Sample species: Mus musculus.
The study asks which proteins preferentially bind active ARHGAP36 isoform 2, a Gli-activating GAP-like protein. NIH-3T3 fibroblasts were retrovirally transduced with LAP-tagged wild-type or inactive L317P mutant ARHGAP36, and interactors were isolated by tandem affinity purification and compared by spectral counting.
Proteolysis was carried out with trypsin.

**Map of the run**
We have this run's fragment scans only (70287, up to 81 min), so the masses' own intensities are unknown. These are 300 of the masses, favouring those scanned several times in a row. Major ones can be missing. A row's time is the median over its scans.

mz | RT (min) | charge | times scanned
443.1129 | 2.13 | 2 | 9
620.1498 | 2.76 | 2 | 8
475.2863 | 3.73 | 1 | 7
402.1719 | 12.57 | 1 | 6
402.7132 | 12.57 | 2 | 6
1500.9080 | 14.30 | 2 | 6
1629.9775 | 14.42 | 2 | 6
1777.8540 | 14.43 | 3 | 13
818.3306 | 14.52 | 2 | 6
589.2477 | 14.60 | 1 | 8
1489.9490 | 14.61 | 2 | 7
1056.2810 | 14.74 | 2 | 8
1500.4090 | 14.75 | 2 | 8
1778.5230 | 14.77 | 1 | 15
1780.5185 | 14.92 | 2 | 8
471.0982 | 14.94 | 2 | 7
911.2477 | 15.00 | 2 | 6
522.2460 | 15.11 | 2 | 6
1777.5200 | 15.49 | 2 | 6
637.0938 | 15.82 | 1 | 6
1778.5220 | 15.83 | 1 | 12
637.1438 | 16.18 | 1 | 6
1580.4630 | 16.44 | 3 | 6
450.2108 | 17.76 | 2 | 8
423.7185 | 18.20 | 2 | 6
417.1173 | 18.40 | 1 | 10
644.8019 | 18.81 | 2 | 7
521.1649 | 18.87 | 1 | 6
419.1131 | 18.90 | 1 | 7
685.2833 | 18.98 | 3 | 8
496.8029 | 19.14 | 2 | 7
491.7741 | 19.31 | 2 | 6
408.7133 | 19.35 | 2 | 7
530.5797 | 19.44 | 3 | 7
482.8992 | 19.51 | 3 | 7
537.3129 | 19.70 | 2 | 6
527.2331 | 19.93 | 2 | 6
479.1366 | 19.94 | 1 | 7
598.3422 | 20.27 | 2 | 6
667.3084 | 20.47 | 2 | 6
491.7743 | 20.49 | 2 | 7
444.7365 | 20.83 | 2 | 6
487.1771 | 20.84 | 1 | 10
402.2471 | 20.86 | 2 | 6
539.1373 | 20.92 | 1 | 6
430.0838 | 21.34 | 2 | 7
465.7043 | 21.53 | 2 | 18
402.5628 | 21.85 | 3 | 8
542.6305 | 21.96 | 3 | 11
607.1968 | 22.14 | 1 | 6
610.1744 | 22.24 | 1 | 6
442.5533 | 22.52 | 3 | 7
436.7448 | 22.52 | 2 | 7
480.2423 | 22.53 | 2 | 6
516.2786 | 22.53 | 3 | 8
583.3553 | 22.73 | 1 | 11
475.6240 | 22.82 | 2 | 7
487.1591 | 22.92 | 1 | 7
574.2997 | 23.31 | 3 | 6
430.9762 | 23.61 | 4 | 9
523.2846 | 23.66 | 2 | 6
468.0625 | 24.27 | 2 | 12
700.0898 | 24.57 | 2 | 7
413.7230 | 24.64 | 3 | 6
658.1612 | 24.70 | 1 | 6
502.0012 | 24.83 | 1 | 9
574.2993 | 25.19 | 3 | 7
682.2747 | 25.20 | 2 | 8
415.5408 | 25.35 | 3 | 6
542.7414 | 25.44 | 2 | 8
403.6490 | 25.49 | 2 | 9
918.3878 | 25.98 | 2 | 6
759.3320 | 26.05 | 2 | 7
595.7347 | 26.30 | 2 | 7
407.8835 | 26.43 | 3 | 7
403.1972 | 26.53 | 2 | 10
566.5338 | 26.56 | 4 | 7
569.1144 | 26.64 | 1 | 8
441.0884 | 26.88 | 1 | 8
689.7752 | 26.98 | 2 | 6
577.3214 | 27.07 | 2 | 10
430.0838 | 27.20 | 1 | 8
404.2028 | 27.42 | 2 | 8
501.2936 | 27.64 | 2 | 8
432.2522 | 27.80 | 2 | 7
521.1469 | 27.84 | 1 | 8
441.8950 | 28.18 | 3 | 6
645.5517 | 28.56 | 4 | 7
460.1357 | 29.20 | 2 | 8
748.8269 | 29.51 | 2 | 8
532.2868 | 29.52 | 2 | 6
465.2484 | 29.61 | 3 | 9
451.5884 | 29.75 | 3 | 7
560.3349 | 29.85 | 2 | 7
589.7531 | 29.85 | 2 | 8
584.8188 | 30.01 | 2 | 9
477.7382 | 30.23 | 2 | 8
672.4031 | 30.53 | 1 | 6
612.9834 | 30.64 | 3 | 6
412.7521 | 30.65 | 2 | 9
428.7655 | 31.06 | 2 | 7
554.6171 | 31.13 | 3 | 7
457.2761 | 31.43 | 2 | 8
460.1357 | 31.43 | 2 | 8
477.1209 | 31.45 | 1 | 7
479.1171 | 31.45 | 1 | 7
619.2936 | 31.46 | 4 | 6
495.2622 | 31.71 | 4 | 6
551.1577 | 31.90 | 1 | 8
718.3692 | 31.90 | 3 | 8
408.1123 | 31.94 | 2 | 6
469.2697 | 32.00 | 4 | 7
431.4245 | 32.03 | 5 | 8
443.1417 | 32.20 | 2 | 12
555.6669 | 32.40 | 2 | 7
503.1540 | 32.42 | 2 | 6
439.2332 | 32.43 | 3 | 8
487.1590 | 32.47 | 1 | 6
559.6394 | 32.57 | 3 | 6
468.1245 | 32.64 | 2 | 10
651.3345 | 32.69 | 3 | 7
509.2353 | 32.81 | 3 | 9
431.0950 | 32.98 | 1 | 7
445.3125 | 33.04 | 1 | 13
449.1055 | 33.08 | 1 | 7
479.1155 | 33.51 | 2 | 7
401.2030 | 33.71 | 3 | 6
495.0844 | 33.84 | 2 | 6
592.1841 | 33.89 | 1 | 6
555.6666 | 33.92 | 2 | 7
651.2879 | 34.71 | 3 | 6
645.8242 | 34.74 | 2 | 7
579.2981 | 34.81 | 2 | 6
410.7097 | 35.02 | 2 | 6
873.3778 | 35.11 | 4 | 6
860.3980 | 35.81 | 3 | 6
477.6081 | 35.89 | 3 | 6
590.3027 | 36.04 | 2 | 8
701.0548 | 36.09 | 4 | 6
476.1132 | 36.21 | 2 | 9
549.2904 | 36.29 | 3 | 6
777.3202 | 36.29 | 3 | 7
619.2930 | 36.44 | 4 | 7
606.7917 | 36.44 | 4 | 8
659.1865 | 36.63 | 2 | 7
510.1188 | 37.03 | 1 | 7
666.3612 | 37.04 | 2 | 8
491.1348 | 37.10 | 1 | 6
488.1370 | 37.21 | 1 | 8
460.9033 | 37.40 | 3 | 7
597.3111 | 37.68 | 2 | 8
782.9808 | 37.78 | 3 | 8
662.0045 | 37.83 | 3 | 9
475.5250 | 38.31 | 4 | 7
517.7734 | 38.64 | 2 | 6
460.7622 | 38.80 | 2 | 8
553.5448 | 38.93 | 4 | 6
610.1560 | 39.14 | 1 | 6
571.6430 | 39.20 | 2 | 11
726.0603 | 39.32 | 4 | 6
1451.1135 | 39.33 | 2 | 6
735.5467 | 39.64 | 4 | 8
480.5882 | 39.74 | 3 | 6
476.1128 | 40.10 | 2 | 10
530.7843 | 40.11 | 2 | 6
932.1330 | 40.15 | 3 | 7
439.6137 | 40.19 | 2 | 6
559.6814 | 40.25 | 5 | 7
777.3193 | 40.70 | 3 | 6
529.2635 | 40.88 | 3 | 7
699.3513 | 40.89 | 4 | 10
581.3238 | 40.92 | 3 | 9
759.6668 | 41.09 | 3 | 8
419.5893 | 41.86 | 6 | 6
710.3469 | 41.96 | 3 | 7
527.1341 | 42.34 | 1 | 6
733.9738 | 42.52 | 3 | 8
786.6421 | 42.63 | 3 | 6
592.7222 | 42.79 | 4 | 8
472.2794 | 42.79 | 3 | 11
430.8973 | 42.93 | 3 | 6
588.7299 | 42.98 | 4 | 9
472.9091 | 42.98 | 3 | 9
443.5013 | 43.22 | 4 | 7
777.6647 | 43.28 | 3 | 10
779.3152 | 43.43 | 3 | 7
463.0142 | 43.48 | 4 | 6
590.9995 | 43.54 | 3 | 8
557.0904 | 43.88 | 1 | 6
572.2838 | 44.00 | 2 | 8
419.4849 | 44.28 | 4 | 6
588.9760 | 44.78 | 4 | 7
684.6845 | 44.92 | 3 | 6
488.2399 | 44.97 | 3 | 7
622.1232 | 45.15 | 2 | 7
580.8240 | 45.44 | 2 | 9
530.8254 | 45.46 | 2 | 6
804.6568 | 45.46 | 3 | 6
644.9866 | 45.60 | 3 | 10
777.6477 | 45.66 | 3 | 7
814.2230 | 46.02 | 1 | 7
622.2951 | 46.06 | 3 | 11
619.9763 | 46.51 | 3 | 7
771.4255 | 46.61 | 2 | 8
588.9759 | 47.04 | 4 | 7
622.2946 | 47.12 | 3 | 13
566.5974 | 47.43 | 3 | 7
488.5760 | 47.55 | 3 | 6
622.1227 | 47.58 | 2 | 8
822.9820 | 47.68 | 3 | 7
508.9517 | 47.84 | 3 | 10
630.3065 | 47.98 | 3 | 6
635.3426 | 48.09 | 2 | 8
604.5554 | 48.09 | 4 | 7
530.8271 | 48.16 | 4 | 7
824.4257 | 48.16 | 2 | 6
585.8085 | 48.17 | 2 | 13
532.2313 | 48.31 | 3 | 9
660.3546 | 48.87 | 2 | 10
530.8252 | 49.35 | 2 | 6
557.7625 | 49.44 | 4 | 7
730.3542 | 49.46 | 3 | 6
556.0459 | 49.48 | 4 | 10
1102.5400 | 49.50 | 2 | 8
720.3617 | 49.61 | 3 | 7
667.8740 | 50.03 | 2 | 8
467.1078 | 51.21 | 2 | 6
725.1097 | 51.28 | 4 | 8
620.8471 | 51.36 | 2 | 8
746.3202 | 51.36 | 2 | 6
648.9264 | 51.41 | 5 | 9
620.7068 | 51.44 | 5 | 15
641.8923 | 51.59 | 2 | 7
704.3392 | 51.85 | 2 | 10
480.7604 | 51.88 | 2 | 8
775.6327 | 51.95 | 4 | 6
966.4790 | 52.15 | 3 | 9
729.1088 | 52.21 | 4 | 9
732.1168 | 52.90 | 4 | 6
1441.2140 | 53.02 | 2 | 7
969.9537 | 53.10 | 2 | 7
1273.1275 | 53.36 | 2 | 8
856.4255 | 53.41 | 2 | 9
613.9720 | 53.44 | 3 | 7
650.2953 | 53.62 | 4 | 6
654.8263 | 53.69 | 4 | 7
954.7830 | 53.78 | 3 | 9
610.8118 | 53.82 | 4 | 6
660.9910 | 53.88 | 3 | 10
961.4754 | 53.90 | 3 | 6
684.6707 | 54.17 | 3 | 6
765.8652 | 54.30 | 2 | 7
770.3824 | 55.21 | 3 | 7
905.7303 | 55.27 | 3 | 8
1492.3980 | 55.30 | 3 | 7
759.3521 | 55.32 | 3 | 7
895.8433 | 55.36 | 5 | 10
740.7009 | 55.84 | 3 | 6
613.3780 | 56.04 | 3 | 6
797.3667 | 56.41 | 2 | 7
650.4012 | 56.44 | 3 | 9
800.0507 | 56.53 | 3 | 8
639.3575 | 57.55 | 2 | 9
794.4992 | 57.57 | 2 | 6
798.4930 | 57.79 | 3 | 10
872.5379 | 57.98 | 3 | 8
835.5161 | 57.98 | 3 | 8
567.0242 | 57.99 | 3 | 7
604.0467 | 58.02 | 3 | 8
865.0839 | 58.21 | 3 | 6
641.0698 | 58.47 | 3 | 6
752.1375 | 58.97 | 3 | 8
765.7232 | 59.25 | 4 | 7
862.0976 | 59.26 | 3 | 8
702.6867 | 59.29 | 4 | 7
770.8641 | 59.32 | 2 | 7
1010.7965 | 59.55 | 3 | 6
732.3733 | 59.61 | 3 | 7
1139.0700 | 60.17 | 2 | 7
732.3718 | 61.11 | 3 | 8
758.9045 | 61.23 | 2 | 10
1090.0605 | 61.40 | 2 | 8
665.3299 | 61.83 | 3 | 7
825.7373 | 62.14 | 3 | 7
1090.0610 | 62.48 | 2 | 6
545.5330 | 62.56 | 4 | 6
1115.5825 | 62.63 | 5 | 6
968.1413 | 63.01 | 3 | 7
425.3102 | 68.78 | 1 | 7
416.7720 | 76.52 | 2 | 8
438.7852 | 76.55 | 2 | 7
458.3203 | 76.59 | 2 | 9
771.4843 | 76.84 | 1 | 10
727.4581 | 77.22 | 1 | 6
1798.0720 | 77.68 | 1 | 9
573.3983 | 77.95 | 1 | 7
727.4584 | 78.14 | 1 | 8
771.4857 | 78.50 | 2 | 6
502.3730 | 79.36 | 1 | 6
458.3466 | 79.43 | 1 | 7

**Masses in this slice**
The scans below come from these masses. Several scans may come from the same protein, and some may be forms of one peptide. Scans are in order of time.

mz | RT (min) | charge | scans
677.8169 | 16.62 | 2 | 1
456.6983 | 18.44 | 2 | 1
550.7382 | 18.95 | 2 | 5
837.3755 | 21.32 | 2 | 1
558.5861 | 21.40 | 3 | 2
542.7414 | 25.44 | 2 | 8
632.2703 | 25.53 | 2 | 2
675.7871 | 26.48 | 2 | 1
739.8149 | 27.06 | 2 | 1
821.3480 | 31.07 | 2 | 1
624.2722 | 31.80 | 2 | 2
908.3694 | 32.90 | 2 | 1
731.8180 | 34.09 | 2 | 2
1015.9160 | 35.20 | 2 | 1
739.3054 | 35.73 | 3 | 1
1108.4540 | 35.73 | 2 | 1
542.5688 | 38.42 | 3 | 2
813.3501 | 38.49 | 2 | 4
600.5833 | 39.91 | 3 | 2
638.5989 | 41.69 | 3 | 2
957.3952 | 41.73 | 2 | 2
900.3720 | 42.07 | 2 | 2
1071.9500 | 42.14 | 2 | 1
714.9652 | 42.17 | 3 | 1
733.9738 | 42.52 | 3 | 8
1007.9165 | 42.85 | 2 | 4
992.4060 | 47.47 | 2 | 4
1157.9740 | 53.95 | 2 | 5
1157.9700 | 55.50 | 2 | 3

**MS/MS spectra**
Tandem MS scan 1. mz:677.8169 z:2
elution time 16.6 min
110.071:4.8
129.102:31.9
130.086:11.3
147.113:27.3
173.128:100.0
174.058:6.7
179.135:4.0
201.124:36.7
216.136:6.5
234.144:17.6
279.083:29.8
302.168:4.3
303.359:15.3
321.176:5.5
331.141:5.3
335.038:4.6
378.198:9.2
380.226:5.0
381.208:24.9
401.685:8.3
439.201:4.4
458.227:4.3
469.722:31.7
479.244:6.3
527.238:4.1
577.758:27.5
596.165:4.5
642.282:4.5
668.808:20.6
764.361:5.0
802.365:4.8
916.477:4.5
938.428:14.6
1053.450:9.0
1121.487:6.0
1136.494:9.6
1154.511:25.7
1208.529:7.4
Peak identities:
- 129.10: y1-H2O+
- 130.09: y1-NH3+
- 147.11: y1+
- 173.13: a2+
- 201.12: b2+
- 216.14: y2-H2O+
- 234.14: y2+
- 302.17: b3+
- 321.18: y3+
- 378.20: y4+
- 469.72: y8++
- 479.24: y5+
- 527.24: y9++
- 577.76: y10++
- 668.81: p-H2O++
- 938.43: y8+
- 1053.45: y9+
- 1121.49: b10+
- 1136.49: y10-H2O+
- 1154.51: y10+
- 1208.53: b11+
Top hit: SITDC(pam)RETGSSK
Confidence: 99%
Close rivals: none found

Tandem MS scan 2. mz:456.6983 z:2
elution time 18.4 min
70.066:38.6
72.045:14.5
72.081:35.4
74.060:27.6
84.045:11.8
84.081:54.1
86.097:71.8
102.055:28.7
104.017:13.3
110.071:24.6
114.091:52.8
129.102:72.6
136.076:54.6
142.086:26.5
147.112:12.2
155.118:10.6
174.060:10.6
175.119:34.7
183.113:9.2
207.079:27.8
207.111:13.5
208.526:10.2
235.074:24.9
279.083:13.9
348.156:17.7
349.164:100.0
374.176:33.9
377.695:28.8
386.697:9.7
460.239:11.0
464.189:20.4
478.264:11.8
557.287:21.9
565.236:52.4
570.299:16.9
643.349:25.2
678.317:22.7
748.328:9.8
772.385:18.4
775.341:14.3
Peak identities:
- 74.06: Imm-T
- 86.10: Imm-L/I
- 175.12: y1+
- 207.08: a2+
- 235.07: b2+
- 348.16: b3+
- 349.16: y2+
- 374.18: y6-H2O++
- 464.19: y3+
- 565.24: y4+
- 678.32: y5+
- 748.33: y6-NH3+
Top hit: M(ox)SITDC(pam)R
Confidence: 99%
Close rivals: none found

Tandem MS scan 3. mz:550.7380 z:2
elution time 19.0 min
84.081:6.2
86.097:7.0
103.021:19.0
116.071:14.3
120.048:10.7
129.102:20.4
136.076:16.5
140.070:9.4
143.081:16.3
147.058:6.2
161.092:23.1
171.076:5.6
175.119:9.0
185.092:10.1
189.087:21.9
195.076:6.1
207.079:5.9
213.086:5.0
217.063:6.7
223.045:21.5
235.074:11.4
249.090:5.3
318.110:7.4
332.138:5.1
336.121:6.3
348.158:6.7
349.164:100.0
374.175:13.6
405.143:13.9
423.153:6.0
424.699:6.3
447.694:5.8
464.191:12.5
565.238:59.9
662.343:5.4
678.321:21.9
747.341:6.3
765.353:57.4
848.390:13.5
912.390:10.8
Against scan 2, the neutral mass is about 188.08 Da heavier. Shared peaks include that scan's y1+, y2+, y3+, y4+ and y5+. Shifted by that mass: scan 2's b2+ to 423.15 (b4+ here).
Peak identities:
- 86.10: Imm-L/I
- 161.09: a2+
- 171.08: b2-H2O+
- 175.12: y1+
- 189.09: b2+
- 207.08: internal-M(ox)S-CO
- 217.06: internal-M(ox)S-H2O
- 235.07: internal-M(ox)S
- 249.09: internal-TM(ox)
- 318.11: b3-H2O+
- 332.14: y2-NH3+
- 336.12: b3+
- 348.16: internal-M(ox)SI
- 349.16: y2+
- 374.18: y6-H2O++
- 405.14: b4-H2O+
- 423.15: b4+
- 447.69: y7-H2O++
- 464.19: y3+
- 565.24: y4+
- 678.32: y5+
- 747.34: y6-H2O+
- 765.35: y6+
- 848.39: y7-CH4SO+
- 912.39: y7+
Top hit: STM(ox)SITDC(pam)R
Confidence: 99%
Close rivals: none found

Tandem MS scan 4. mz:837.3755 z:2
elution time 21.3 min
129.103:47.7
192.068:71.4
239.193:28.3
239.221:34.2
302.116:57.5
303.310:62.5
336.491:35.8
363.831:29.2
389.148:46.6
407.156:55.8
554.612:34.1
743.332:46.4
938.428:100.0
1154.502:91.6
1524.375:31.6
Peak identities:
- 129.10: y1-H2O+
- 302.12: b3-H2O+
- 389.15: b4-H2O+
- 407.16: b4+
- 743.33: y13++
- 938.43: y8+
- 1154.50: y10+
Top hit: STMSITDC(pam)RETGSSK
Confidence: 90%
Close rivals: none found

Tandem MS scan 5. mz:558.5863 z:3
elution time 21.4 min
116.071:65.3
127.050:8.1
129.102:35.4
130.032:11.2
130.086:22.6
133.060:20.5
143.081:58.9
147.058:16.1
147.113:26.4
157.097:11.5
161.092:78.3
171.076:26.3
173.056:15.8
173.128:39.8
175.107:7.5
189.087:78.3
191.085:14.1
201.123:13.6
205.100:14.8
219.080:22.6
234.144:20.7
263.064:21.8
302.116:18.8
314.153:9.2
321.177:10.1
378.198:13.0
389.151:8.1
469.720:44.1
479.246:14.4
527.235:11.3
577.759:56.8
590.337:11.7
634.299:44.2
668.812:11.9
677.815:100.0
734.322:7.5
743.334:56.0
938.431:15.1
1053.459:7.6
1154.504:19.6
The same neutral mass as scan 4, at another charge and at about the same time. Recurring here: that scan's y8+, y10+ and y13++.
Peak identities:
- 129.10: y1-H2O+
- 130.09: y1-NH3+
- 147.11: y1+
- 161.09: y3++
- 171.08: b2-H2O+
- 173.13: internal-SI-CO
- 189.09: b2+
- 191.09: internal-MS-CO
- 201.12: internal-SI
- 219.08: internal-MS
- 234.14: y2+
- 302.12: b3-H2O+
- 321.18: y3+
- 378.20: y4+
- 389.15: b4-H2O+
- 469.72: y8++
- 479.25: y5+
- 527.24: y9++
- 577.76: y10++
- 634.30: y11++
- 668.81: y12-H2O++
- 677.82: y12++
- 743.33: y13++
- 938.43: y8+
- 1053.46: y9+
- 1154.50: y10+
Top hit: STMSITDC(pam)RETGSSK
Confidence: 99%
Close rivals: none found

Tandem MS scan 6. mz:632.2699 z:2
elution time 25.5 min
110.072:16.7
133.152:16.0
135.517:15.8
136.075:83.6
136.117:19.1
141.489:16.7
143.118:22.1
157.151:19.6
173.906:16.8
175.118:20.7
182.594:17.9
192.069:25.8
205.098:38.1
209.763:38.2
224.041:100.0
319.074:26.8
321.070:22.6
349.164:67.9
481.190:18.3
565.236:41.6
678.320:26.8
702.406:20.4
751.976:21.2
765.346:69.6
Relative to scan 3, the neutral mass is about 163.06 Da heavier. Shared peaks include that scan's y1+, y2+, y4+, y5+ and y6+.
Peak identities:
- 136.08: Imm-Y
- 175.12: y1+
- 349.16: y2+
- 565.24: y4+
- 678.32: y5+
- 765.35: y6+
Top hit: YSTM(ox)SITDC(pam)R
Confidence: 99%
Close rivals: none found

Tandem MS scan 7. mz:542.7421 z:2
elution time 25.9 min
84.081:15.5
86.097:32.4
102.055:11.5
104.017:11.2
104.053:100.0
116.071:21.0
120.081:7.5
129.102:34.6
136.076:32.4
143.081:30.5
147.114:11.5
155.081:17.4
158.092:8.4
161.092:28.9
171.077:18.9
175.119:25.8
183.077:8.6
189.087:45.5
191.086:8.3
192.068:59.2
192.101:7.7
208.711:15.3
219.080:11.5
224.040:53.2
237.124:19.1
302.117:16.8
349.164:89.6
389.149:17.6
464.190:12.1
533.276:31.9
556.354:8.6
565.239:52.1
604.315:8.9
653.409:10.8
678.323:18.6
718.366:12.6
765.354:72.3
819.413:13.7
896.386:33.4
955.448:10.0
Against scan 3, this peptide measures about 15.99 Da lighter. The peaks in common include that scan's b2+, y1+, y2+, y3+, y4+, y5+ and y6+. Moved by the same mass: scan 3's y7+ to 896.39.
Peak identities:
- 86.10: Imm-L/I
- 104.05: Imm-M
- 158.09: y1-NH3+
- 161.09: a2+
- 171.08: b2-H2O+
- 175.12: y1+
- 189.09: b2+
- 191.09: internal-MS-CO
- 219.08: internal-MS
- 302.12: b3-H2O+
- 349.16: y2+
- 389.15: b4-H2O+
- 464.19: y3+
- 565.24: y4+
- 678.32: y5+
- 765.35: y6+
- 896.39: y7+
Top hit: STMSITDC(pam)R
Confidence: 99%
Close rivals: none found

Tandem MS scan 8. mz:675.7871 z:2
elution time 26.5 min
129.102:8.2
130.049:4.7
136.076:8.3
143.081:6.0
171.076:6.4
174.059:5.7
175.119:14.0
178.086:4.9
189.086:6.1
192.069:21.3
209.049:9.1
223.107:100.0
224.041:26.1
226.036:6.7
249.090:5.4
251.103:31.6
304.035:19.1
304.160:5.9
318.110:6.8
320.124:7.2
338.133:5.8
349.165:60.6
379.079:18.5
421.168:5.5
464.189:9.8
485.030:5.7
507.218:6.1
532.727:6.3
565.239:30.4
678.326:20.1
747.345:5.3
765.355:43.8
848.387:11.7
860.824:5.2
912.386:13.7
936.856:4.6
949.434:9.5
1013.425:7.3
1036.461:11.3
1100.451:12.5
Against scan 6, the neutral mass is about 87.03 Da heavier. Shared peaks include scan 6's y1+, y2+, y4+, y5+ and y6+.
Peak identities:
- 136.08: Imm-Y
- 171.08: internal-ST-H2O
- 175.12: y1+
- 189.09: internal-ST
- 223.11: a2+
- 249.09: internal-TM(ox)
- 251.10: b2+
- 320.12: b3-H2O+
- 338.13: b3+
- 349.17: y2+
- 421.17: b4-H2O+
- 464.19: y3+
- 507.22: y8++
- 565.24: y4+
- 678.33: y5+
- 747.35: y6-H2O+
- 765.36: y6+
- 848.39: y7-CH4SO+
- 912.39: y7+
- 949.43: y8-CH4SO+
- 1013.43: y8+
- 1100.45: y9+
Top hit: SYSTM(ox)SITDC(pam)R
Confidence: 99%
Close rivals: none found

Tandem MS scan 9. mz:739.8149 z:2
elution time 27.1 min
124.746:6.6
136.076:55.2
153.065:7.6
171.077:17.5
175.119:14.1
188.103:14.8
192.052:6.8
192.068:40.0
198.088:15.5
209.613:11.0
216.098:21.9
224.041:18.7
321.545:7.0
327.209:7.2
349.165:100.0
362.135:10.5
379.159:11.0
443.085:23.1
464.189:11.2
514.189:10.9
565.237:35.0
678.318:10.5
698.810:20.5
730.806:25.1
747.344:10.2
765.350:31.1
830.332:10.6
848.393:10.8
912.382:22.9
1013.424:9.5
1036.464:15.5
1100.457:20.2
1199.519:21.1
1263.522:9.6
Against scan 8, this peptide measures about 128.06 Da heavier. Recurring here: that scan's y2+, y3+, y4+, y5+, y6+, y7+, y8+ and y9+. Moved by the same mass: scan 8's b2+ to 379.16 (b3+ here).
Peak identities:
- 136.08: Imm-Y
- 175.12: y1+
- 188.10: a2+
- 198.09: b2-H2O+
- 216.10: b2+
- 349.17: y2+
- 362.14: b3-NH3+
- 379.16: b3+
- 464.19: y3+
- 565.24: y4+
- 678.32: y5+
- 730.81: p-H2O++
- 747.34: y6-H2O+
- 765.35: y6+
- 912.38: y7+
- 1013.42: y8+
- 1036.46: y9-CH4SO+
- 1100.46: y9+
- 1199.52: y10-CH4SO+
- 1263.52: y10+
Top hit: QSYSTM(ox)SITDC(pam)R
Confidence: 99%
Close rivals: none found

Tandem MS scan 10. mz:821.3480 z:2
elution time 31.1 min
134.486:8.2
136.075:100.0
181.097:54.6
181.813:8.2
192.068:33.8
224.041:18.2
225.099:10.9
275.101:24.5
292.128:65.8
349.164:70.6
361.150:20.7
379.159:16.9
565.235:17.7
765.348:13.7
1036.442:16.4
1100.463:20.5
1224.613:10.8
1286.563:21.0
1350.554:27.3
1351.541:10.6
Against scan 9, the neutral mass is about 163.07 Da heavier. Shared peaks include that scan's y2+, y4+, y6+ and y9+. Shifted by that mass: scan 9's b2+ to 379.16 (b3+ here).
Peak identities:
- 136.08: Imm-Y
- 275.10: b2-NH3+
- 292.13: b2+
- 349.16: y2+
- 361.15: b3-H2O+
- 379.16: b3+
- 565.24: y4+
- 765.35: y6+
- 1100.46: y9+
- 1286.56: y11-CH4SO+
- 1350.55: y11+
Top hit: YQSYSTM(ox)SITDC(pam)R
Confidence: 99%
Close rivals: none found

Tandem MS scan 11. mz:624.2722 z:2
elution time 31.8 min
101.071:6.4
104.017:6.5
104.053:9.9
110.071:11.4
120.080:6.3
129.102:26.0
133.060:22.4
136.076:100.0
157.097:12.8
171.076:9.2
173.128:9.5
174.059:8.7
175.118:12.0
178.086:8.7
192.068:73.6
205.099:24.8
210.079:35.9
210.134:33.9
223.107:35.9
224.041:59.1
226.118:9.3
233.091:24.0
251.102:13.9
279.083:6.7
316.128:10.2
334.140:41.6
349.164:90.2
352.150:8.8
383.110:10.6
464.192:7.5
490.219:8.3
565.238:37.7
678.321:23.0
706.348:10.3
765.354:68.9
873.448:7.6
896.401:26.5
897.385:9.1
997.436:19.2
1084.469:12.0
Compared with scan 6, this peptide measures about 16.00 Da lighter. Recurring here: scan 6's y1+, y2+, y4+, y5+ and y6+.
Peak identities:
- 104.05: Imm-M
- 136.08: Imm-Y
- 175.12: y1+
- 223.11: a2+
- 233.09: b2-H2O+
- 251.10: b2+
- 334.14: b3-H2O+
- 349.16: y2+
- 352.15: b3+
- 464.19: y3+
- 490.22: y8-H2O++
- 565.24: y4+
- 678.32: y5+
- 765.35: y6+
- 896.40: y7+
- 997.44: y8+
- 1084.47: y9+
Top hit: YSTMSITDC(pam)R
Confidence: 99%
Close rivals: none found

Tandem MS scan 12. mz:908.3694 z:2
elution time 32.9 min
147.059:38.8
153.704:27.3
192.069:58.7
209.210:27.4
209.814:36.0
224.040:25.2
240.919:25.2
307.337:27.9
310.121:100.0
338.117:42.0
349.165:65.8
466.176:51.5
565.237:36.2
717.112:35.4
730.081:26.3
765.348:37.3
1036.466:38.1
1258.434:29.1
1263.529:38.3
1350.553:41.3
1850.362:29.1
Compared with scan 10, this peptide measures about 174.04 Da heavier. Recurring here: that scan's y2+, y4+, y6+ and y11+. Shifted by that mass: that scan's b2+ to 466.18 (b3+ here).
Peak identities:
- 147.06: a1+
- 310.12: a2+
- 338.12: b2+
- 349.17: y2+
- 466.18: b3+
- 565.24: y4+
- 765.35: y6+
- 1036.47: y9-CH4SO+
- 1263.53: y10+
- 1350.55: y11+
Top hit: C(pam)YQSYSTM(ox)SITDC(pam)R
Confidence: 90%
Close rivals: none found

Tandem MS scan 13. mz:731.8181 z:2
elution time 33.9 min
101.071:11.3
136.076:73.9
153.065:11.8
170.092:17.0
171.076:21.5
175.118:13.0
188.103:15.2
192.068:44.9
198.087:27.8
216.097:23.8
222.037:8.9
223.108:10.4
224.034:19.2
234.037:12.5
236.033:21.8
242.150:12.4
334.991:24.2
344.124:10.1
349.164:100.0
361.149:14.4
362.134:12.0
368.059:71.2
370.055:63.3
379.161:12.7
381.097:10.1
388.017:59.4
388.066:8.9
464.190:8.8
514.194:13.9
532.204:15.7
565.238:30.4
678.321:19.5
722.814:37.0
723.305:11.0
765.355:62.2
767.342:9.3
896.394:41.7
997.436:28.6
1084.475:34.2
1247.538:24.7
Relative to scan 9, this peptide measures about 15.99 Da lighter. Shared peaks include scan 9's b2+, b3+, y1+, y2+, y3+, y4+, y5+ and y6+. Shifted by that mass: that scan's y7+ to 896.39, y8+ to 997.44, y9+ to 1084.48, y10+ to 1247.54.
Peak identities:
- 101.07: a1+
- 136.08: Imm-Y
- 175.12: y1+
- 188.10: a2+
- 198.09: b2-H2O+
- 216.10: b2+
- 349.16: y2+
- 361.15: b3-H2O+
- 362.13: b3-NH3+
- 379.16: b3+
- 464.19: y3+
- 565.24: y4+
- 678.32: y5+
- 722.81: p-H2O++
- 723.31: p-NH3++
- 765.36: y6+
- 896.39: y7+
- 997.44: y8+
- 1084.48: y9+
- 1247.54: y10+
Top hit: QSYSTMSITDC(pam)R
Confidence: 99%
Close rivals: none found

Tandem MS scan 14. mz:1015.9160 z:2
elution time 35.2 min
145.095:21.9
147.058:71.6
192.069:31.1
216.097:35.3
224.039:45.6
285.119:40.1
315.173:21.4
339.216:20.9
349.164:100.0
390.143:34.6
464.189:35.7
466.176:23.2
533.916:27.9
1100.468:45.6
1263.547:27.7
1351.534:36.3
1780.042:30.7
Relative to scan 9, the neutral mass is about 552.20 Da heavier. Shared peaks include that scan's y2+, y3+ and y9+.
Peak identities:
- 216.10: b2+
- 349.16: y2+
- 390.14: b3+
- 464.19: y3+
- 466.18: internal-C(pam)YQ
- 1100.47: y9+
Top hit: TNC(pam)YQSYSTM(ox)SITDC(pam)R
Confidence: 90%
Close rivals: none found

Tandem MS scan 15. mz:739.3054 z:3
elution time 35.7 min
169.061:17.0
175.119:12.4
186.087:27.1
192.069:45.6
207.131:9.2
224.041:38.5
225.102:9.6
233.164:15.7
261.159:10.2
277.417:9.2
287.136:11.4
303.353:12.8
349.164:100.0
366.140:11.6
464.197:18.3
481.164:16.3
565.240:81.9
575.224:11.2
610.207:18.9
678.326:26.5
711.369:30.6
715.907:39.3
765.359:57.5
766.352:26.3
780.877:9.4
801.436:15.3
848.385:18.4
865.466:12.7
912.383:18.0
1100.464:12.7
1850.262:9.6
Against scan 14, the neutral mass is about 185.08 Da heavier. The peaks in common include that scan's y2+, y3+ and y9+. Moved by the same mass: that scan's b3+ to 575.22 (b5+ here).
Peak identities:
- 169.06: b2-NH3+
- 175.12: y1+
- 186.09: b2+
- 287.14: b3+
- 349.16: y2+
- 464.20: y3+
- 565.24: y4+
- 575.22: b5+
- 678.33: y5+
- 765.36: y6+
- 912.38: y7+
- 1100.46: y9+
Top hit: GQTNC(pam)YQSYSTM(ox)SITDC(pam)R
Confidence: 99%
Close rivals: none found

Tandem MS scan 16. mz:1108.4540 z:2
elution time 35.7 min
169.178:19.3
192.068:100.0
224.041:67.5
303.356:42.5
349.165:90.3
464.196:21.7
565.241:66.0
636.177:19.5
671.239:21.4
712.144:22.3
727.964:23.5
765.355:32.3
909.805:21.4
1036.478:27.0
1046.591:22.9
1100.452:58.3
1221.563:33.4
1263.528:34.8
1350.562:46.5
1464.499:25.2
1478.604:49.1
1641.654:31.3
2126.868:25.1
The same neutral mass as scan 15, in a different charge state and at about the same time. Recurring here: scan 15's y2+, y3+, y4+, y6+ and y9+.
Peak identities:
- 349.17: y2+
- 464.20: y3+
- 565.24: y4+
- 765.36: y6+
- 1100.45: y9+
- 1263.53: y10+
- 1350.56: y11+
- 1478.60: y12+
Top hit: GQTNC(pam)YQSYSTM(ox)SITDC(pam)R
Confidence: 90%
Close rivals: none found

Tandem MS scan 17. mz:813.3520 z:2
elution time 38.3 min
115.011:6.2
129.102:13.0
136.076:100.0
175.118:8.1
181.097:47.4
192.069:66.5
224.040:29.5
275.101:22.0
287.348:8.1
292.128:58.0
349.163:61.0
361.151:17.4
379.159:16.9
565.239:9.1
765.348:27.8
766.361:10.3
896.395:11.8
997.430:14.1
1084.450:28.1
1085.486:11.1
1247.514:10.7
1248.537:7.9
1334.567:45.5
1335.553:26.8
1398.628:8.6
Relative to scan 10, this peptide measures about 15.99 Da lighter. Recurring here: scan 10's b2+, b3+, y2+, y4+ and y6+. Shifted by that mass: that scan's y11+ to 1334.57.
Peak identities:
- 136.08: Imm-Y
- 175.12: y1+
- 275.10: b2-NH3+
- 292.13: b2+
- 349.16: y2+
- 361.15: b3-H2O+
- 379.16: b3+
- 565.24: y4+
- 765.35: y6+
- 896.40: y7+
- 997.43: y8+
- 1334.57: y11+
Top hit: YQSYSTMSITDC(pam)R
Confidence: 99%
Close rivals: none found

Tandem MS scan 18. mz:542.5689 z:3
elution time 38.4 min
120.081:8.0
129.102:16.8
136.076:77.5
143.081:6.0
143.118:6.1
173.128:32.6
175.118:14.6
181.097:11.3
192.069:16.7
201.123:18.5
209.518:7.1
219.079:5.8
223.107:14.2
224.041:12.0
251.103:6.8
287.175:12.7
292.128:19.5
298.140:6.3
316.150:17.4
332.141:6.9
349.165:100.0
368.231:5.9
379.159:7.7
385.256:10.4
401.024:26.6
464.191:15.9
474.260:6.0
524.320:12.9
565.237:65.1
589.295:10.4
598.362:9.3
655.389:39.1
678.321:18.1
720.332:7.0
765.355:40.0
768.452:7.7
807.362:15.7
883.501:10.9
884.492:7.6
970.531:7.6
The same neutral mass as scan 17, in a different charge state and at about the same time. The peaks in common include scan 17's b2+, b3+, y1+, y2+, y4+ and y6+.
Peak identities:
- 136.08: Imm-Y
- 173.13: internal-SI-CO
- 175.12: y1+
- 201.12: internal-SI
- 219.08: internal-MS
- 223.11: internal-SY-CO
- 251.10: internal-SY
- 292.13: b2+
- 332.14: y2-NH3+
- 349.17: y2+
- 379.16: b3+
- 464.19: y3+
- 565.24: y4+
- 678.32: y5+
- 765.36: y6+
Top hit: YQSYSTMSITDC(pam)R
Confidence: 99%
Close rivals: none found

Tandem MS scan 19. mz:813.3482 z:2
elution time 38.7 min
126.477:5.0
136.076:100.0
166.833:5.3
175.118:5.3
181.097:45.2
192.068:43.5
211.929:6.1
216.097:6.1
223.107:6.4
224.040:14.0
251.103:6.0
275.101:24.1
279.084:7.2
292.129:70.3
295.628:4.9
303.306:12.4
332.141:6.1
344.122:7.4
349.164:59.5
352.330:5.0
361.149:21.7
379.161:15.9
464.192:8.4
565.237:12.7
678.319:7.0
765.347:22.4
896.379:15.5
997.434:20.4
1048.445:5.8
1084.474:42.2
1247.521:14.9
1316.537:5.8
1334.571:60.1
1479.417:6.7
Same neutral mass as scan 18, in a different charge state and at about the same time. Shared peaks include that scan's b2+, b3+, y1+, y2+, y3+, y4+, y5+ and y6+.
Peak identities:
- 136.08: Imm-Y
- 175.12: y1+
- 216.10: internal-QS
- 223.11: internal-SY-CO
- 251.10: internal-SY
- 275.10: b2-NH3+
- 292.13: b2+
- 332.14: y2-NH3+
- 349.16: y2+
- 361.15: b3-H2O+
- 379.16: b3+
- 464.19: y3+
- 565.24: y4+
- 678.32: y5+
- 765.35: y6+
- 997.43: y8+
- 1084.47: y9+
- 1247.52: y10+
- 1334.57: y11+
Top hit: YQSYSTMSITDC(pam)R
Confidence: 99%
Close rivals: none found

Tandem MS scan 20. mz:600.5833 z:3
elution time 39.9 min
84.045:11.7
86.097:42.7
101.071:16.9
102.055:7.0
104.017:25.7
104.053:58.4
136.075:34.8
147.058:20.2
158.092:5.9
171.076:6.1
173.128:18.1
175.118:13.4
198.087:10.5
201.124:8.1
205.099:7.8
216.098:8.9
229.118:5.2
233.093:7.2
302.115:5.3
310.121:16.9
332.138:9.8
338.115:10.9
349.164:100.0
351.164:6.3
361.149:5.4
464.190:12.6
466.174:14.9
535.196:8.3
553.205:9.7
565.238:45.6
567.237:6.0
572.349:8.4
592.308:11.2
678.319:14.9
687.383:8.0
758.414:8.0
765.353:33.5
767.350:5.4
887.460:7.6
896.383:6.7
Compared with scan 12, the neutral mass is about 16.00 Da lighter. Recurring here: that scan's b2+, b3+, y2+, y4+ and y6+.
Peak identities:
- 84.05: Imm-Q-NH3
- 86.10: Imm-L/I
- 101.07: Imm-Q
- 104.05: Imm-M
- 136.08: Imm-Y
- 147.06: a1+
- 158.09: y1-NH3+
- 173.13: internal-SI-CO
- 175.12: y1+
- 198.09: internal-QS-H2O
- 201.12: internal-SI
- 205.10: internal-TM-CO
- 216.10: internal-QS
- 233.09: internal-TM
- 310.12: a2+
- 332.14: y2-NH3+
- 338.12: b2+
- 349.16: y2+
- 464.19: y3+
- 466.17: b3+
- 535.20: b4-H2O+
- 553.21: b4+
- 565.24: y4+
- 678.32: y5+
- 765.35: y6+
Top hit: C(pam)YQSYSTMSITDC(pam)R
Confidence: 99%
Close rivals: none found

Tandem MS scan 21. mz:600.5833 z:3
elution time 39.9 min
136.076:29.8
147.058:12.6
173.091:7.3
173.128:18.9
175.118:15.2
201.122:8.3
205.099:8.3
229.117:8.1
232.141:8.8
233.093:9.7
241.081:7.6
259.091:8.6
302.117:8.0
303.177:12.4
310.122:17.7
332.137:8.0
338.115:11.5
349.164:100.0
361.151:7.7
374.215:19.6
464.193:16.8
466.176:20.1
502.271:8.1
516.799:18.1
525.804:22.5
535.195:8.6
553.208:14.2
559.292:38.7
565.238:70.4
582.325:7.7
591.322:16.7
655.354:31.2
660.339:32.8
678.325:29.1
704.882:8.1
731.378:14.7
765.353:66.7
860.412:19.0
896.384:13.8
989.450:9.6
The same precursor as scan 20 and at about the same time. Recurring here: that scan's b3+, b4+, y1+, y2+, y3+, y4+, y5+ and y6+.
Peak identities:
- 136.08: Imm-Y
- 147.06: a1+
- 173.13: internal-SI-CO
- 175.12: y1+
- 201.12: internal-SI
- 205.10: internal-TM-CO
- 233.09: internal-TM
- 310.12: a2+
- 332.14: y2-NH3+
- 338.12: b2+
- 349.16: y2+
- 464.19: y3+
- 466.18: b3+
- 535.20: b4-H2O+
- 553.21: b4+
- 565.24: y4+
- 678.33: y5+
- 765.35: y6+
- 896.38: y7+
Top hit: C(pam)YQSYSTMSITDC(pam)R
Confidence: 99%
Close rivals: none found

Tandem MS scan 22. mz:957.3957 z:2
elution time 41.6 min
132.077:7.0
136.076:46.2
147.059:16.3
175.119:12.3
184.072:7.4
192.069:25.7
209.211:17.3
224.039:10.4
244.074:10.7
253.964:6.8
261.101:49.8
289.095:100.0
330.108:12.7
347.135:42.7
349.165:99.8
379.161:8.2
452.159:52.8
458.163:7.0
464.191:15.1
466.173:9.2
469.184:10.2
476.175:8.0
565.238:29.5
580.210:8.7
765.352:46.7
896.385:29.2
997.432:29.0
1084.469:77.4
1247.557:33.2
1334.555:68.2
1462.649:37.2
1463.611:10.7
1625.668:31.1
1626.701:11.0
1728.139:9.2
Relative to scan 20, the neutral mass is about 114.05 Da heavier. Shared peaks include scan 20's y1+, y2+, y3+, y4+ and y6+. Moved by the same mass: that scan's b2+ to 452.16 (b3+ here), b3+ to 580.21 (b4+ here).
Peak identities:
- 136.08: Imm-Y
- 175.12: y1+
- 261.10: a2+
- 289.10: b2+
- 349.17: y2+
- 379.16: internal-YQS
- 452.16: b3+
- 464.19: y3+
- 466.17: internal-C(pam)YQ
- 565.24: y4+
- 580.21: b4+
- 765.35: y6+
- 896.39: y7+
- 997.43: y8+
- 1084.47: y9+
- 1247.56: y10+
- 1334.56: y11+
- 1462.65: y12+
- 1625.67: y13+
Top hit: NC(pam)YQSYSTMSITDC(pam)R
Confidence: 99%
Close rivals: none found

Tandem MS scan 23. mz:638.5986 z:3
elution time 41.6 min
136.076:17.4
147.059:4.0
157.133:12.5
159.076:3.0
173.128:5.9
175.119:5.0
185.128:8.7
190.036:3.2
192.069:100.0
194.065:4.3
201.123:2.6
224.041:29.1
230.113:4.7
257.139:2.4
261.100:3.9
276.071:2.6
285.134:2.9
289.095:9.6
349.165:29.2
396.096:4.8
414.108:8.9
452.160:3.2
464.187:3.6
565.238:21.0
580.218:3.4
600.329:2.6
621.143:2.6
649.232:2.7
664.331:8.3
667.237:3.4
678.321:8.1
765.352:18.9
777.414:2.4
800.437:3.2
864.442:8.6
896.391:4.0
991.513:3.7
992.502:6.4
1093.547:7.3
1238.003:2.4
Same neutral mass as scan 22, in a different charge state and at about the same time. The peaks in common include that scan's b3+, b4+, y1+, y2+, y3+, y4+, y6+ and y7+.
Peak identities:
- 136.08: Imm-Y
- 175.12: y1+
- 261.10: a2+
- 289.10: b2+
- 349.17: y2+
- 452.16: b3+
- 464.19: y3+
- 565.24: y4+
- 580.22: b4+
- 649.23: b5-H2O+
- 678.32: y5+
- 765.35: y6+
- 896.39: y7+
Top hit: NC(pam)YQSYSTMSITDC(pam)R
Confidence: 99%
Close rivals: none found

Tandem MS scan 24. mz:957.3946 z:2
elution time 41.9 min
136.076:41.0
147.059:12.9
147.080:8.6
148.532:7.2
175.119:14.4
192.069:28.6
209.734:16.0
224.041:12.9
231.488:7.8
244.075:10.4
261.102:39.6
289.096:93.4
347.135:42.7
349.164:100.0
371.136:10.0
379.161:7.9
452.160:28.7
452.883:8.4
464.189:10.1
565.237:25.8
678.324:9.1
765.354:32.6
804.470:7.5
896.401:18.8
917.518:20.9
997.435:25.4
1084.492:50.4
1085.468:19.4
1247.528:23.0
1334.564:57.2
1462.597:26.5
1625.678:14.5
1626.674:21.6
Same neutral mass as scan 23, at another charge and at about the same time. The peaks in common include that scan's b3+, y1+, y2+, y3+, y4+, y5+, y6+ and y7+.
Peak identities:
- 136.08: Imm-Y
- 175.12: y1+
- 261.10: a2+
- 289.10: b2+
- 349.16: y2+
- 379.16: internal-YQS
- 452.16: b3+
- 464.19: y3+
- 565.24: y4+
- 678.32: y5+
- 765.35: y6+
- 896.40: y7+
- 997.44: y8+
- 1084.49: y9+
- 1247.53: y10+
- 1334.56: y11+
- 1625.68: y13+
- 1626.67: y13+ isotope
Top hit: NC(pam)YQSYSTMSITDC(pam)R
Confidence: 99%
Close rivals: none found

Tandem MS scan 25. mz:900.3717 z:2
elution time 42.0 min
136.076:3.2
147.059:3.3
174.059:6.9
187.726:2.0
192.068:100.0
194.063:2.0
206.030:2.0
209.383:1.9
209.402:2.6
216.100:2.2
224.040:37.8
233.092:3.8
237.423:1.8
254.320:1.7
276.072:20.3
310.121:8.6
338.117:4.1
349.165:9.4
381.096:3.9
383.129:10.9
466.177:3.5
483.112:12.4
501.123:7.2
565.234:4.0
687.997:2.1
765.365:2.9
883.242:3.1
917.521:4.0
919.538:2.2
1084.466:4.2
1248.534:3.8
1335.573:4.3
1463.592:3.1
The same neutral mass as scan 20, at another charge, but 2 min later. The peaks in common include scan 20's b2+, b3+, y2+, y4+ and y6+.
Peak identities:
- 136.08: Imm-Y
- 147.06: a1+
- 310.12: a2+
- 338.12: b2+
- 349.17: y2+
- 466.18: b3+
- 565.23: y4+
- 765.37: y6+
- 1084.47: y9+
Top hit: C(pam)YQSYSTMSITDC(pam)R
Confidence: 85%
Close rivals: other (15%)

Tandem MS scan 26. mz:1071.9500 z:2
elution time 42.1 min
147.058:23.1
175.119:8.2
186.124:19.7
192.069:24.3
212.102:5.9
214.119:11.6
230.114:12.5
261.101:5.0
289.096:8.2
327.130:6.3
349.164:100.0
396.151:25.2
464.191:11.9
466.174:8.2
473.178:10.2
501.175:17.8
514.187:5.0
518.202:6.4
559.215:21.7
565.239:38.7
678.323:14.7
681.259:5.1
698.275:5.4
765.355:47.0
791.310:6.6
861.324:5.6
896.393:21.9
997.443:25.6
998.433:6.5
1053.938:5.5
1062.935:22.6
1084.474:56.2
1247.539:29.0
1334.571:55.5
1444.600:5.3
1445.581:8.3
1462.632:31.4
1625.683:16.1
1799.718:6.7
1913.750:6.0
Against scan 22, the neutral mass is about 229.11 Da heavier. Shared peaks include scan 22's y6+, y7+, y8+, y9+, y10+, y11+, y12+ and y13+. Moved by the same mass: that scan's b2+ to 518.20 (b4+ here), b3+ to 681.26 (b5+ here).
Peak identities:
- 175.12: y1+
- 212.10: b2-H2O+
- 230.11: b2+
- 261.10: internal-NC(pam)-CO
- 289.10: internal-NC(pam)
- 327.13: b3-NH3+
- 349.16: y2+
- 464.19: y3+
- 466.17: internal-C(pam)YQ
- 501.18: b4-NH3+
- 518.20: b4+
- 565.24: y4+
- 678.32: y5+
- 681.26: b5+
- 765.36: y6+
- 791.31: b6-H2O+
- 896.39: y7+
- 997.44: y8+
- 1062.94: p-H2O++
- 1084.47: y9+
- 1247.54: y10+
- 1334.57: y11+
- 1462.63: y12+
- 1625.68: y13+
Top hit: QTNC(pam)YQSYSTMSITDC(pam)R
Confidence: 99%
Close rivals: none found

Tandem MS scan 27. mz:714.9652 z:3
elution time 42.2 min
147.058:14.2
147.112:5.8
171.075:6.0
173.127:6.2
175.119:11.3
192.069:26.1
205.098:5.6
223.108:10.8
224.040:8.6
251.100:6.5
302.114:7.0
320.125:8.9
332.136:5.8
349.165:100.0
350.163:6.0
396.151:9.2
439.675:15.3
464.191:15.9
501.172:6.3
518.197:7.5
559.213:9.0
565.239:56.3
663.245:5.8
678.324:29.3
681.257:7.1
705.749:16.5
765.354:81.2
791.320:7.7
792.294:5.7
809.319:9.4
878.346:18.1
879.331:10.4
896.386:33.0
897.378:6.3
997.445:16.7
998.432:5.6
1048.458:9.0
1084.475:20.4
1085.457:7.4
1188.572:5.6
The same neutral mass as scan 26, at another charge and at about the same time. Shared peaks include scan 26's y2+, y3+, y4+, y5+, y6+, y7+, y8+ and y9+.
Peak identities:
- 175.12: y1+
- 223.11: internal-SY-CO
- 251.10: internal-SY
- 302.11: internal-STM-H2O
- 320.13: internal-STM
- 332.14: y2-NH3+
- 349.17: y2+
- 464.19: y3+
- 501.17: b4-NH3+
- 518.20: b4+
- 565.24: y4+
- 678.32: y5+
- 681.26: b5+
- 765.35: y6+
- 791.32: b6-H2O+
- 792.29: b6-NH3+
- 809.32: b6+
- 878.35: b7-H2O+
- 879.33: b7-NH3+
- 896.39: y7+
- 997.45: y8+
- 1084.48: y9+
Top hit: QTNC(pam)YQSYSTMSITDC(pam)R
Confidence: 99%
Close rivals: none found

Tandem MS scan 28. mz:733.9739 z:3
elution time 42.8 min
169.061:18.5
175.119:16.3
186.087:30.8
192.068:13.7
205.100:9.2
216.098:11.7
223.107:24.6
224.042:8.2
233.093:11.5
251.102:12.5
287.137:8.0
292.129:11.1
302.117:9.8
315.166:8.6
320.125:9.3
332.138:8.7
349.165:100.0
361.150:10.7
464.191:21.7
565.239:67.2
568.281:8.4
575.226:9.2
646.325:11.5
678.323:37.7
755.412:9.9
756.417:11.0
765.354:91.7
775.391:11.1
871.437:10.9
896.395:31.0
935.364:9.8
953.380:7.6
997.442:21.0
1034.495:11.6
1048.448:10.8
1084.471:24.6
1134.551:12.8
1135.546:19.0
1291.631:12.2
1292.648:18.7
Compared with scan 16, the neutral mass is about 15.99 Da lighter. Recurring here: that scan's y2+, y3+, y4+ and y6+. Moved by the same mass: scan 16's y9+ to 1084.47.
Peak identities:
- 169.06: b2-NH3+
- 175.12: y1+
- 186.09: b2+
- 205.10: internal-TM-CO
- 216.10: internal-TN
- 223.11: internal-SY-CO
- 233.09: internal-TM
- 251.10: internal-SY
- 287.14: b3+
- 292.13: internal-YQ
- 302.12: internal-STM-H2O
- 320.13: internal-STM
- 332.14: y2-NH3+
- 349.17: y2+
- 464.19: y3+
- 565.24: y4+
- 575.23: b5+
- 678.32: y5+
- 765.35: y6+
- 896.40: y7+
- 935.36: b8-H2O+
- 953.38: b8+
- 997.44: y8+
- 1084.47: y9+
Top hit: GQTNC(pam)YQSYSTMSITDC(pam)R
Confidence: 99%
Close rivals: none found

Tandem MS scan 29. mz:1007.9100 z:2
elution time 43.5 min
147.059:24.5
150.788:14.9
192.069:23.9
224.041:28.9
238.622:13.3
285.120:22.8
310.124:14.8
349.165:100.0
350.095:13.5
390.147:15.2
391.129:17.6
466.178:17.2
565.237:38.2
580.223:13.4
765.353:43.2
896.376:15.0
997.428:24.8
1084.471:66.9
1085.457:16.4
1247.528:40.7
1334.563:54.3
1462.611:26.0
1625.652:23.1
Against scan 14, this peptide measures about 16.01 Da lighter. The peaks in common include scan 14's b3+ and y2+. Shifted by that mass: scan 14's y9+ to 1084.47.
Peak identities:
- 349.17: y2+
- 390.15: b3+
- 391.13: internal-TDC(pam)
- 565.24: y4+
- 765.35: y6+
- 896.38: y7+
- 997.43: y8+
- 1084.47: y9+
- 1247.53: y10+
- 1334.56: y11+
- 1462.61: y12+
Top hit: TNC(pam)YQSYSTMSITDC(pam)R
Confidence: 90%
Close rivals: none found

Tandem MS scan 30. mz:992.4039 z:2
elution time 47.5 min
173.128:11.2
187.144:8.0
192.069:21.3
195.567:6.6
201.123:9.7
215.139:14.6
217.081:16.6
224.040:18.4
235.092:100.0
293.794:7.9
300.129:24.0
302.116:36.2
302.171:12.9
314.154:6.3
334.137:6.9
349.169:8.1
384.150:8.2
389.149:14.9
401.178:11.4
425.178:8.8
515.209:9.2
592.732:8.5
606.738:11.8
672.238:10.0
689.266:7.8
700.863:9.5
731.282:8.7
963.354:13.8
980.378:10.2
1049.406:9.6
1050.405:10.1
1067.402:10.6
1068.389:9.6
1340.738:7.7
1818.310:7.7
Peak identities:
- 173.13: internal-SI-CO
- 187.14: internal-IT-CO
- 201.12: internal-SI
- 215.14: internal-IT
- 217.08: y2-H2O+
- 235.09: y2+
- 300.13: b3+
- 302.17: internal-SIT
- 384.15: b4-NH3+
- 401.18: b4+
- 672.24: b6-NH3+
- 689.27: b6+
- 963.35: b8-NH3+
- 980.38: b8+
- 1049.41: b9-H2O+
- 1050.41: b9-NH3+
- 1067.40: b9+
Top hit: NGQTNC(pam)YQSYSTMSITD
Confidence: 90%
Close rivals: none found

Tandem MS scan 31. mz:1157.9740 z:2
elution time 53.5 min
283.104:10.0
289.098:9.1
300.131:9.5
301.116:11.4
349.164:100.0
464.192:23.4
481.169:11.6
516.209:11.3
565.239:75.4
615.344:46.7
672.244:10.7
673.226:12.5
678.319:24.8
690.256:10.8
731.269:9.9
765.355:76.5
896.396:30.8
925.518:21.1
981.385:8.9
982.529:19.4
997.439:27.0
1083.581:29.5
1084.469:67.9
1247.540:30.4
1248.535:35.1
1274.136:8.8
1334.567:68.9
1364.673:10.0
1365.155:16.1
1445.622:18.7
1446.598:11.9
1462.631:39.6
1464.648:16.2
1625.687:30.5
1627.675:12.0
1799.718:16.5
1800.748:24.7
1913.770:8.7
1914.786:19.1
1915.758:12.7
Against scan 28, this peptide measures about 115.03 Da heavier. Shared peaks include that scan's y2+, y3+, y4+, y5+, y6+, y7+, y8+ and y9+. Moved by the same mass: that scan's b2+ to 301.12 (b3+ here), b5+ to 690.26 (b6+ here).
Peak identities:
- 283.10: b3-H2O+
- 289.10: internal-NC(pam)
- 301.12: b3+
- 349.16: y2+
- 464.19: y3+
- 516.21: b5+
- 565.24: y4+
- 672.24: b6-H2O+
- 673.23: b6-NH3+
- 678.32: y5+
- 690.26: b6+
- 765.36: y6+
- 896.40: y7+
- 981.39: b8+
- 997.44: y8+
- 1084.47: y9+
- 1247.54: y10+
- 1248.54: y10+ isotope
- 1334.57: y11+
- 1445.62: y12-NH3+
- 1462.63: y12+
- 1625.69: y13+
- 1799.72: y14+
- 1913.77: y15+
- 1914.79: y15+ isotope
Top hit: N(deam)GQTNC(pam)YQSYSTMSITDC(pam)R
Confidence: 75%
Close rivals: NGQTN(deam)C(pam)YQSYSTMSITDC(pam)R (20%)

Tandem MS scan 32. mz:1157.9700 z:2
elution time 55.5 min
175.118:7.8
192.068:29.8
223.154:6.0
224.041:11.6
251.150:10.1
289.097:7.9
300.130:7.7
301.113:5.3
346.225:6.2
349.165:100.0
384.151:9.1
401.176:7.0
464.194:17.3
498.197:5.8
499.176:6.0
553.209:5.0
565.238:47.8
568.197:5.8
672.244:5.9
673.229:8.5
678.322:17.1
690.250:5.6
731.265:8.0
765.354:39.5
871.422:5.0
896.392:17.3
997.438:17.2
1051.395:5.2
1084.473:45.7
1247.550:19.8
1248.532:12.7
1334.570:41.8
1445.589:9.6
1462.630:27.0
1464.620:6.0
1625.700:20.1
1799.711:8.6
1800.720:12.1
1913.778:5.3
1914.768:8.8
Compared with scan 28, the neutral mass is about 115.03 Da heavier. The peaks in common include that scan's y2+, y3+, y4+, y5+, y6+, y7+, y8+ and y9+. Moved by the same mass: scan 28's b2+ to 301.11 (b3+ here), b5+ to 690.25 (b6+ here).
Peak identities:
- 175.12: y1+
- 289.10: internal-NC(pam)
- 301.11: b3+
- 349.17: y2+
- 384.15: b4-H2O+
- 401.18: internal-GQTN
- 464.19: y3+
- 498.20: b5-H2O+
- 499.18: b5-NH3+
- 553.21: internal-TNC(pam)Y
- 565.24: y4+
- 672.24: b6-H2O+
- 673.23: b6-NH3+
- 678.32: y5+
- 690.25: b6+
- 765.35: y6+
- 896.39: y7+
- 997.44: y8+
- 1084.47: y9+
- 1334.57: y11+
- 1445.59: y12-NH3+
- 1462.63: y12+
- 1625.70: y13+
- 1913.78: y15+
- 1914.77: y15+ isotope
Top hit: N(deam)GQTNC(pam)YQSYSTMSITDC(pam)R
Confidence: 60%
Close rivals: NGQTN(deam)C(pam)YQSYSTMSITDC(pam)R (35%)

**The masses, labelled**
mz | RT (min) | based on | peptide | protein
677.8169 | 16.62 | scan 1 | SITDC(pam)RETGSSK | RNASE1 of Bos taurus, a contaminant
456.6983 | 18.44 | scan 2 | M(ox)SITDC(pam)R | RNASE1 of Bos taurus, a contaminant
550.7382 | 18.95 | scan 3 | STM(ox)SITDC(pam)R | RNASE1 of Bos taurus, a contaminant
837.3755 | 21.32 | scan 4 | STMSITDC(pam)RETGSSK | RNASE1 of Bos taurus, a contaminant
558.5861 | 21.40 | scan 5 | STMSITDC(pam)RETGSSK | RNASE1 of Bos taurus, a contaminant
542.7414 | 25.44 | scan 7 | STMSITDC(pam)R | RNASE1 of Bos taurus, a contaminant
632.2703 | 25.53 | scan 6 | YSTM(ox)SITDC(pam)R | RNASE1 of Bos taurus, a contaminant
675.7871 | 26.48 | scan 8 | SYSTM(ox)SITDC(pam)R | RNASE1 of Bos taurus, a contaminant
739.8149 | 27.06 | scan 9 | QSYSTM(ox)SITDC(pam)R | RNASE1 of Bos taurus, a contaminant
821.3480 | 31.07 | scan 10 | YQSYSTM(ox)SITDC(pam)R | RNASE1 of Bos taurus, a contaminant
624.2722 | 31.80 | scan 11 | YSTMSITDC(pam)R | RNASE1 of Bos taurus, a contaminant
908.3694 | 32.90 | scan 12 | C(pam)YQSYSTM(ox)SITDC(pam)R | RNASE1 of Bos taurus, a contaminant
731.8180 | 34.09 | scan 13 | QSYSTMSITDC(pam)R | RNASE1 of Bos taurus, a contaminant
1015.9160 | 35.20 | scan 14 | TNC(pam)YQSYSTM(ox)SITDC(pam)R | RNASE1 of Bos taurus, a contaminant
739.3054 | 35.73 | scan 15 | GQTNC(pam)YQSYSTM(ox)SITDC(pam)R | RNASE1 of Bos taurus, a contaminant
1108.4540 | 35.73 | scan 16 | GQTNC(pam)YQSYSTM(ox)SITDC(pam)R | RNASE1 of Bos taurus, a contaminant
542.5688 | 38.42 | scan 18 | YQSYSTMSITDC(pam)R | RNASE1 of Bos taurus, a contaminant
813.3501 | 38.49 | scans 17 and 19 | YQSYSTMSITDC(pam)R | RNASE1 of Bos taurus, a contaminant
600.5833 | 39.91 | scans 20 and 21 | C(pam)YQSYSTMSITDC(pam)R | RNASE1 of Bos taurus, a contaminant
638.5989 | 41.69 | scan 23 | NC(pam)YQSYSTMSITDC(pam)R | RNASE1 of Bos taurus, a contaminant
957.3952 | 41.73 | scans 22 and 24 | NC(pam)YQSYSTMSITDC(pam)R | RNASE1 of Bos taurus, a contaminant
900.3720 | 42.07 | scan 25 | C(pam)YQSYSTMSITDC(pam)R | RNASE1 of Bos taurus, a contaminant
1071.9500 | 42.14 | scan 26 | QTNC(pam)YQSYSTMSITDC(pam)R | RNASE1 of Bos taurus, a contaminant
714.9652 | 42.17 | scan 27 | QTNC(pam)YQSYSTMSITDC(pam)R | RNASE1 of Bos taurus, a contaminant
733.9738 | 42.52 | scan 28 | GQTNC(pam)YQSYSTMSITDC(pam)R | RNASE1 of Bos taurus, a contaminant
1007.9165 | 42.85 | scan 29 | TNC(pam)YQSYSTMSITDC(pam)R | RNASE1 of Bos taurus, a contaminant
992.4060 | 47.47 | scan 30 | NGQTNC(pam)YQSYSTMSITD | RNASE1 of Bos taurus, a contaminant
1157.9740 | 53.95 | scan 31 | N(deam)GQTNC(pam)YQSYSTMSITDC(pam)R (site uncertain) | RNASE1 of Bos taurus, a contaminant
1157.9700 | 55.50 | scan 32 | N(deam)GQTNC(pam)YQSYSTMSITDC(pam)R (site uncertain) | RNASE1 of Bos taurus, a contaminant

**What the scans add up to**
- Scans 1, 2, 3, 4, 5, 6, 7, 8, 9, 10, 11, 12, 13, 14, 15, 16, 17, 18, 19, 20, 21, 22, 23, 24, 25, 26, 27, 28, 29, 30, 31 and 32: 15 peptides of Ribonuclease pancreatic (RNASE1, P61823, Bos taurus), a common contaminant. These scans cover residues 93-117 of its 150 residues.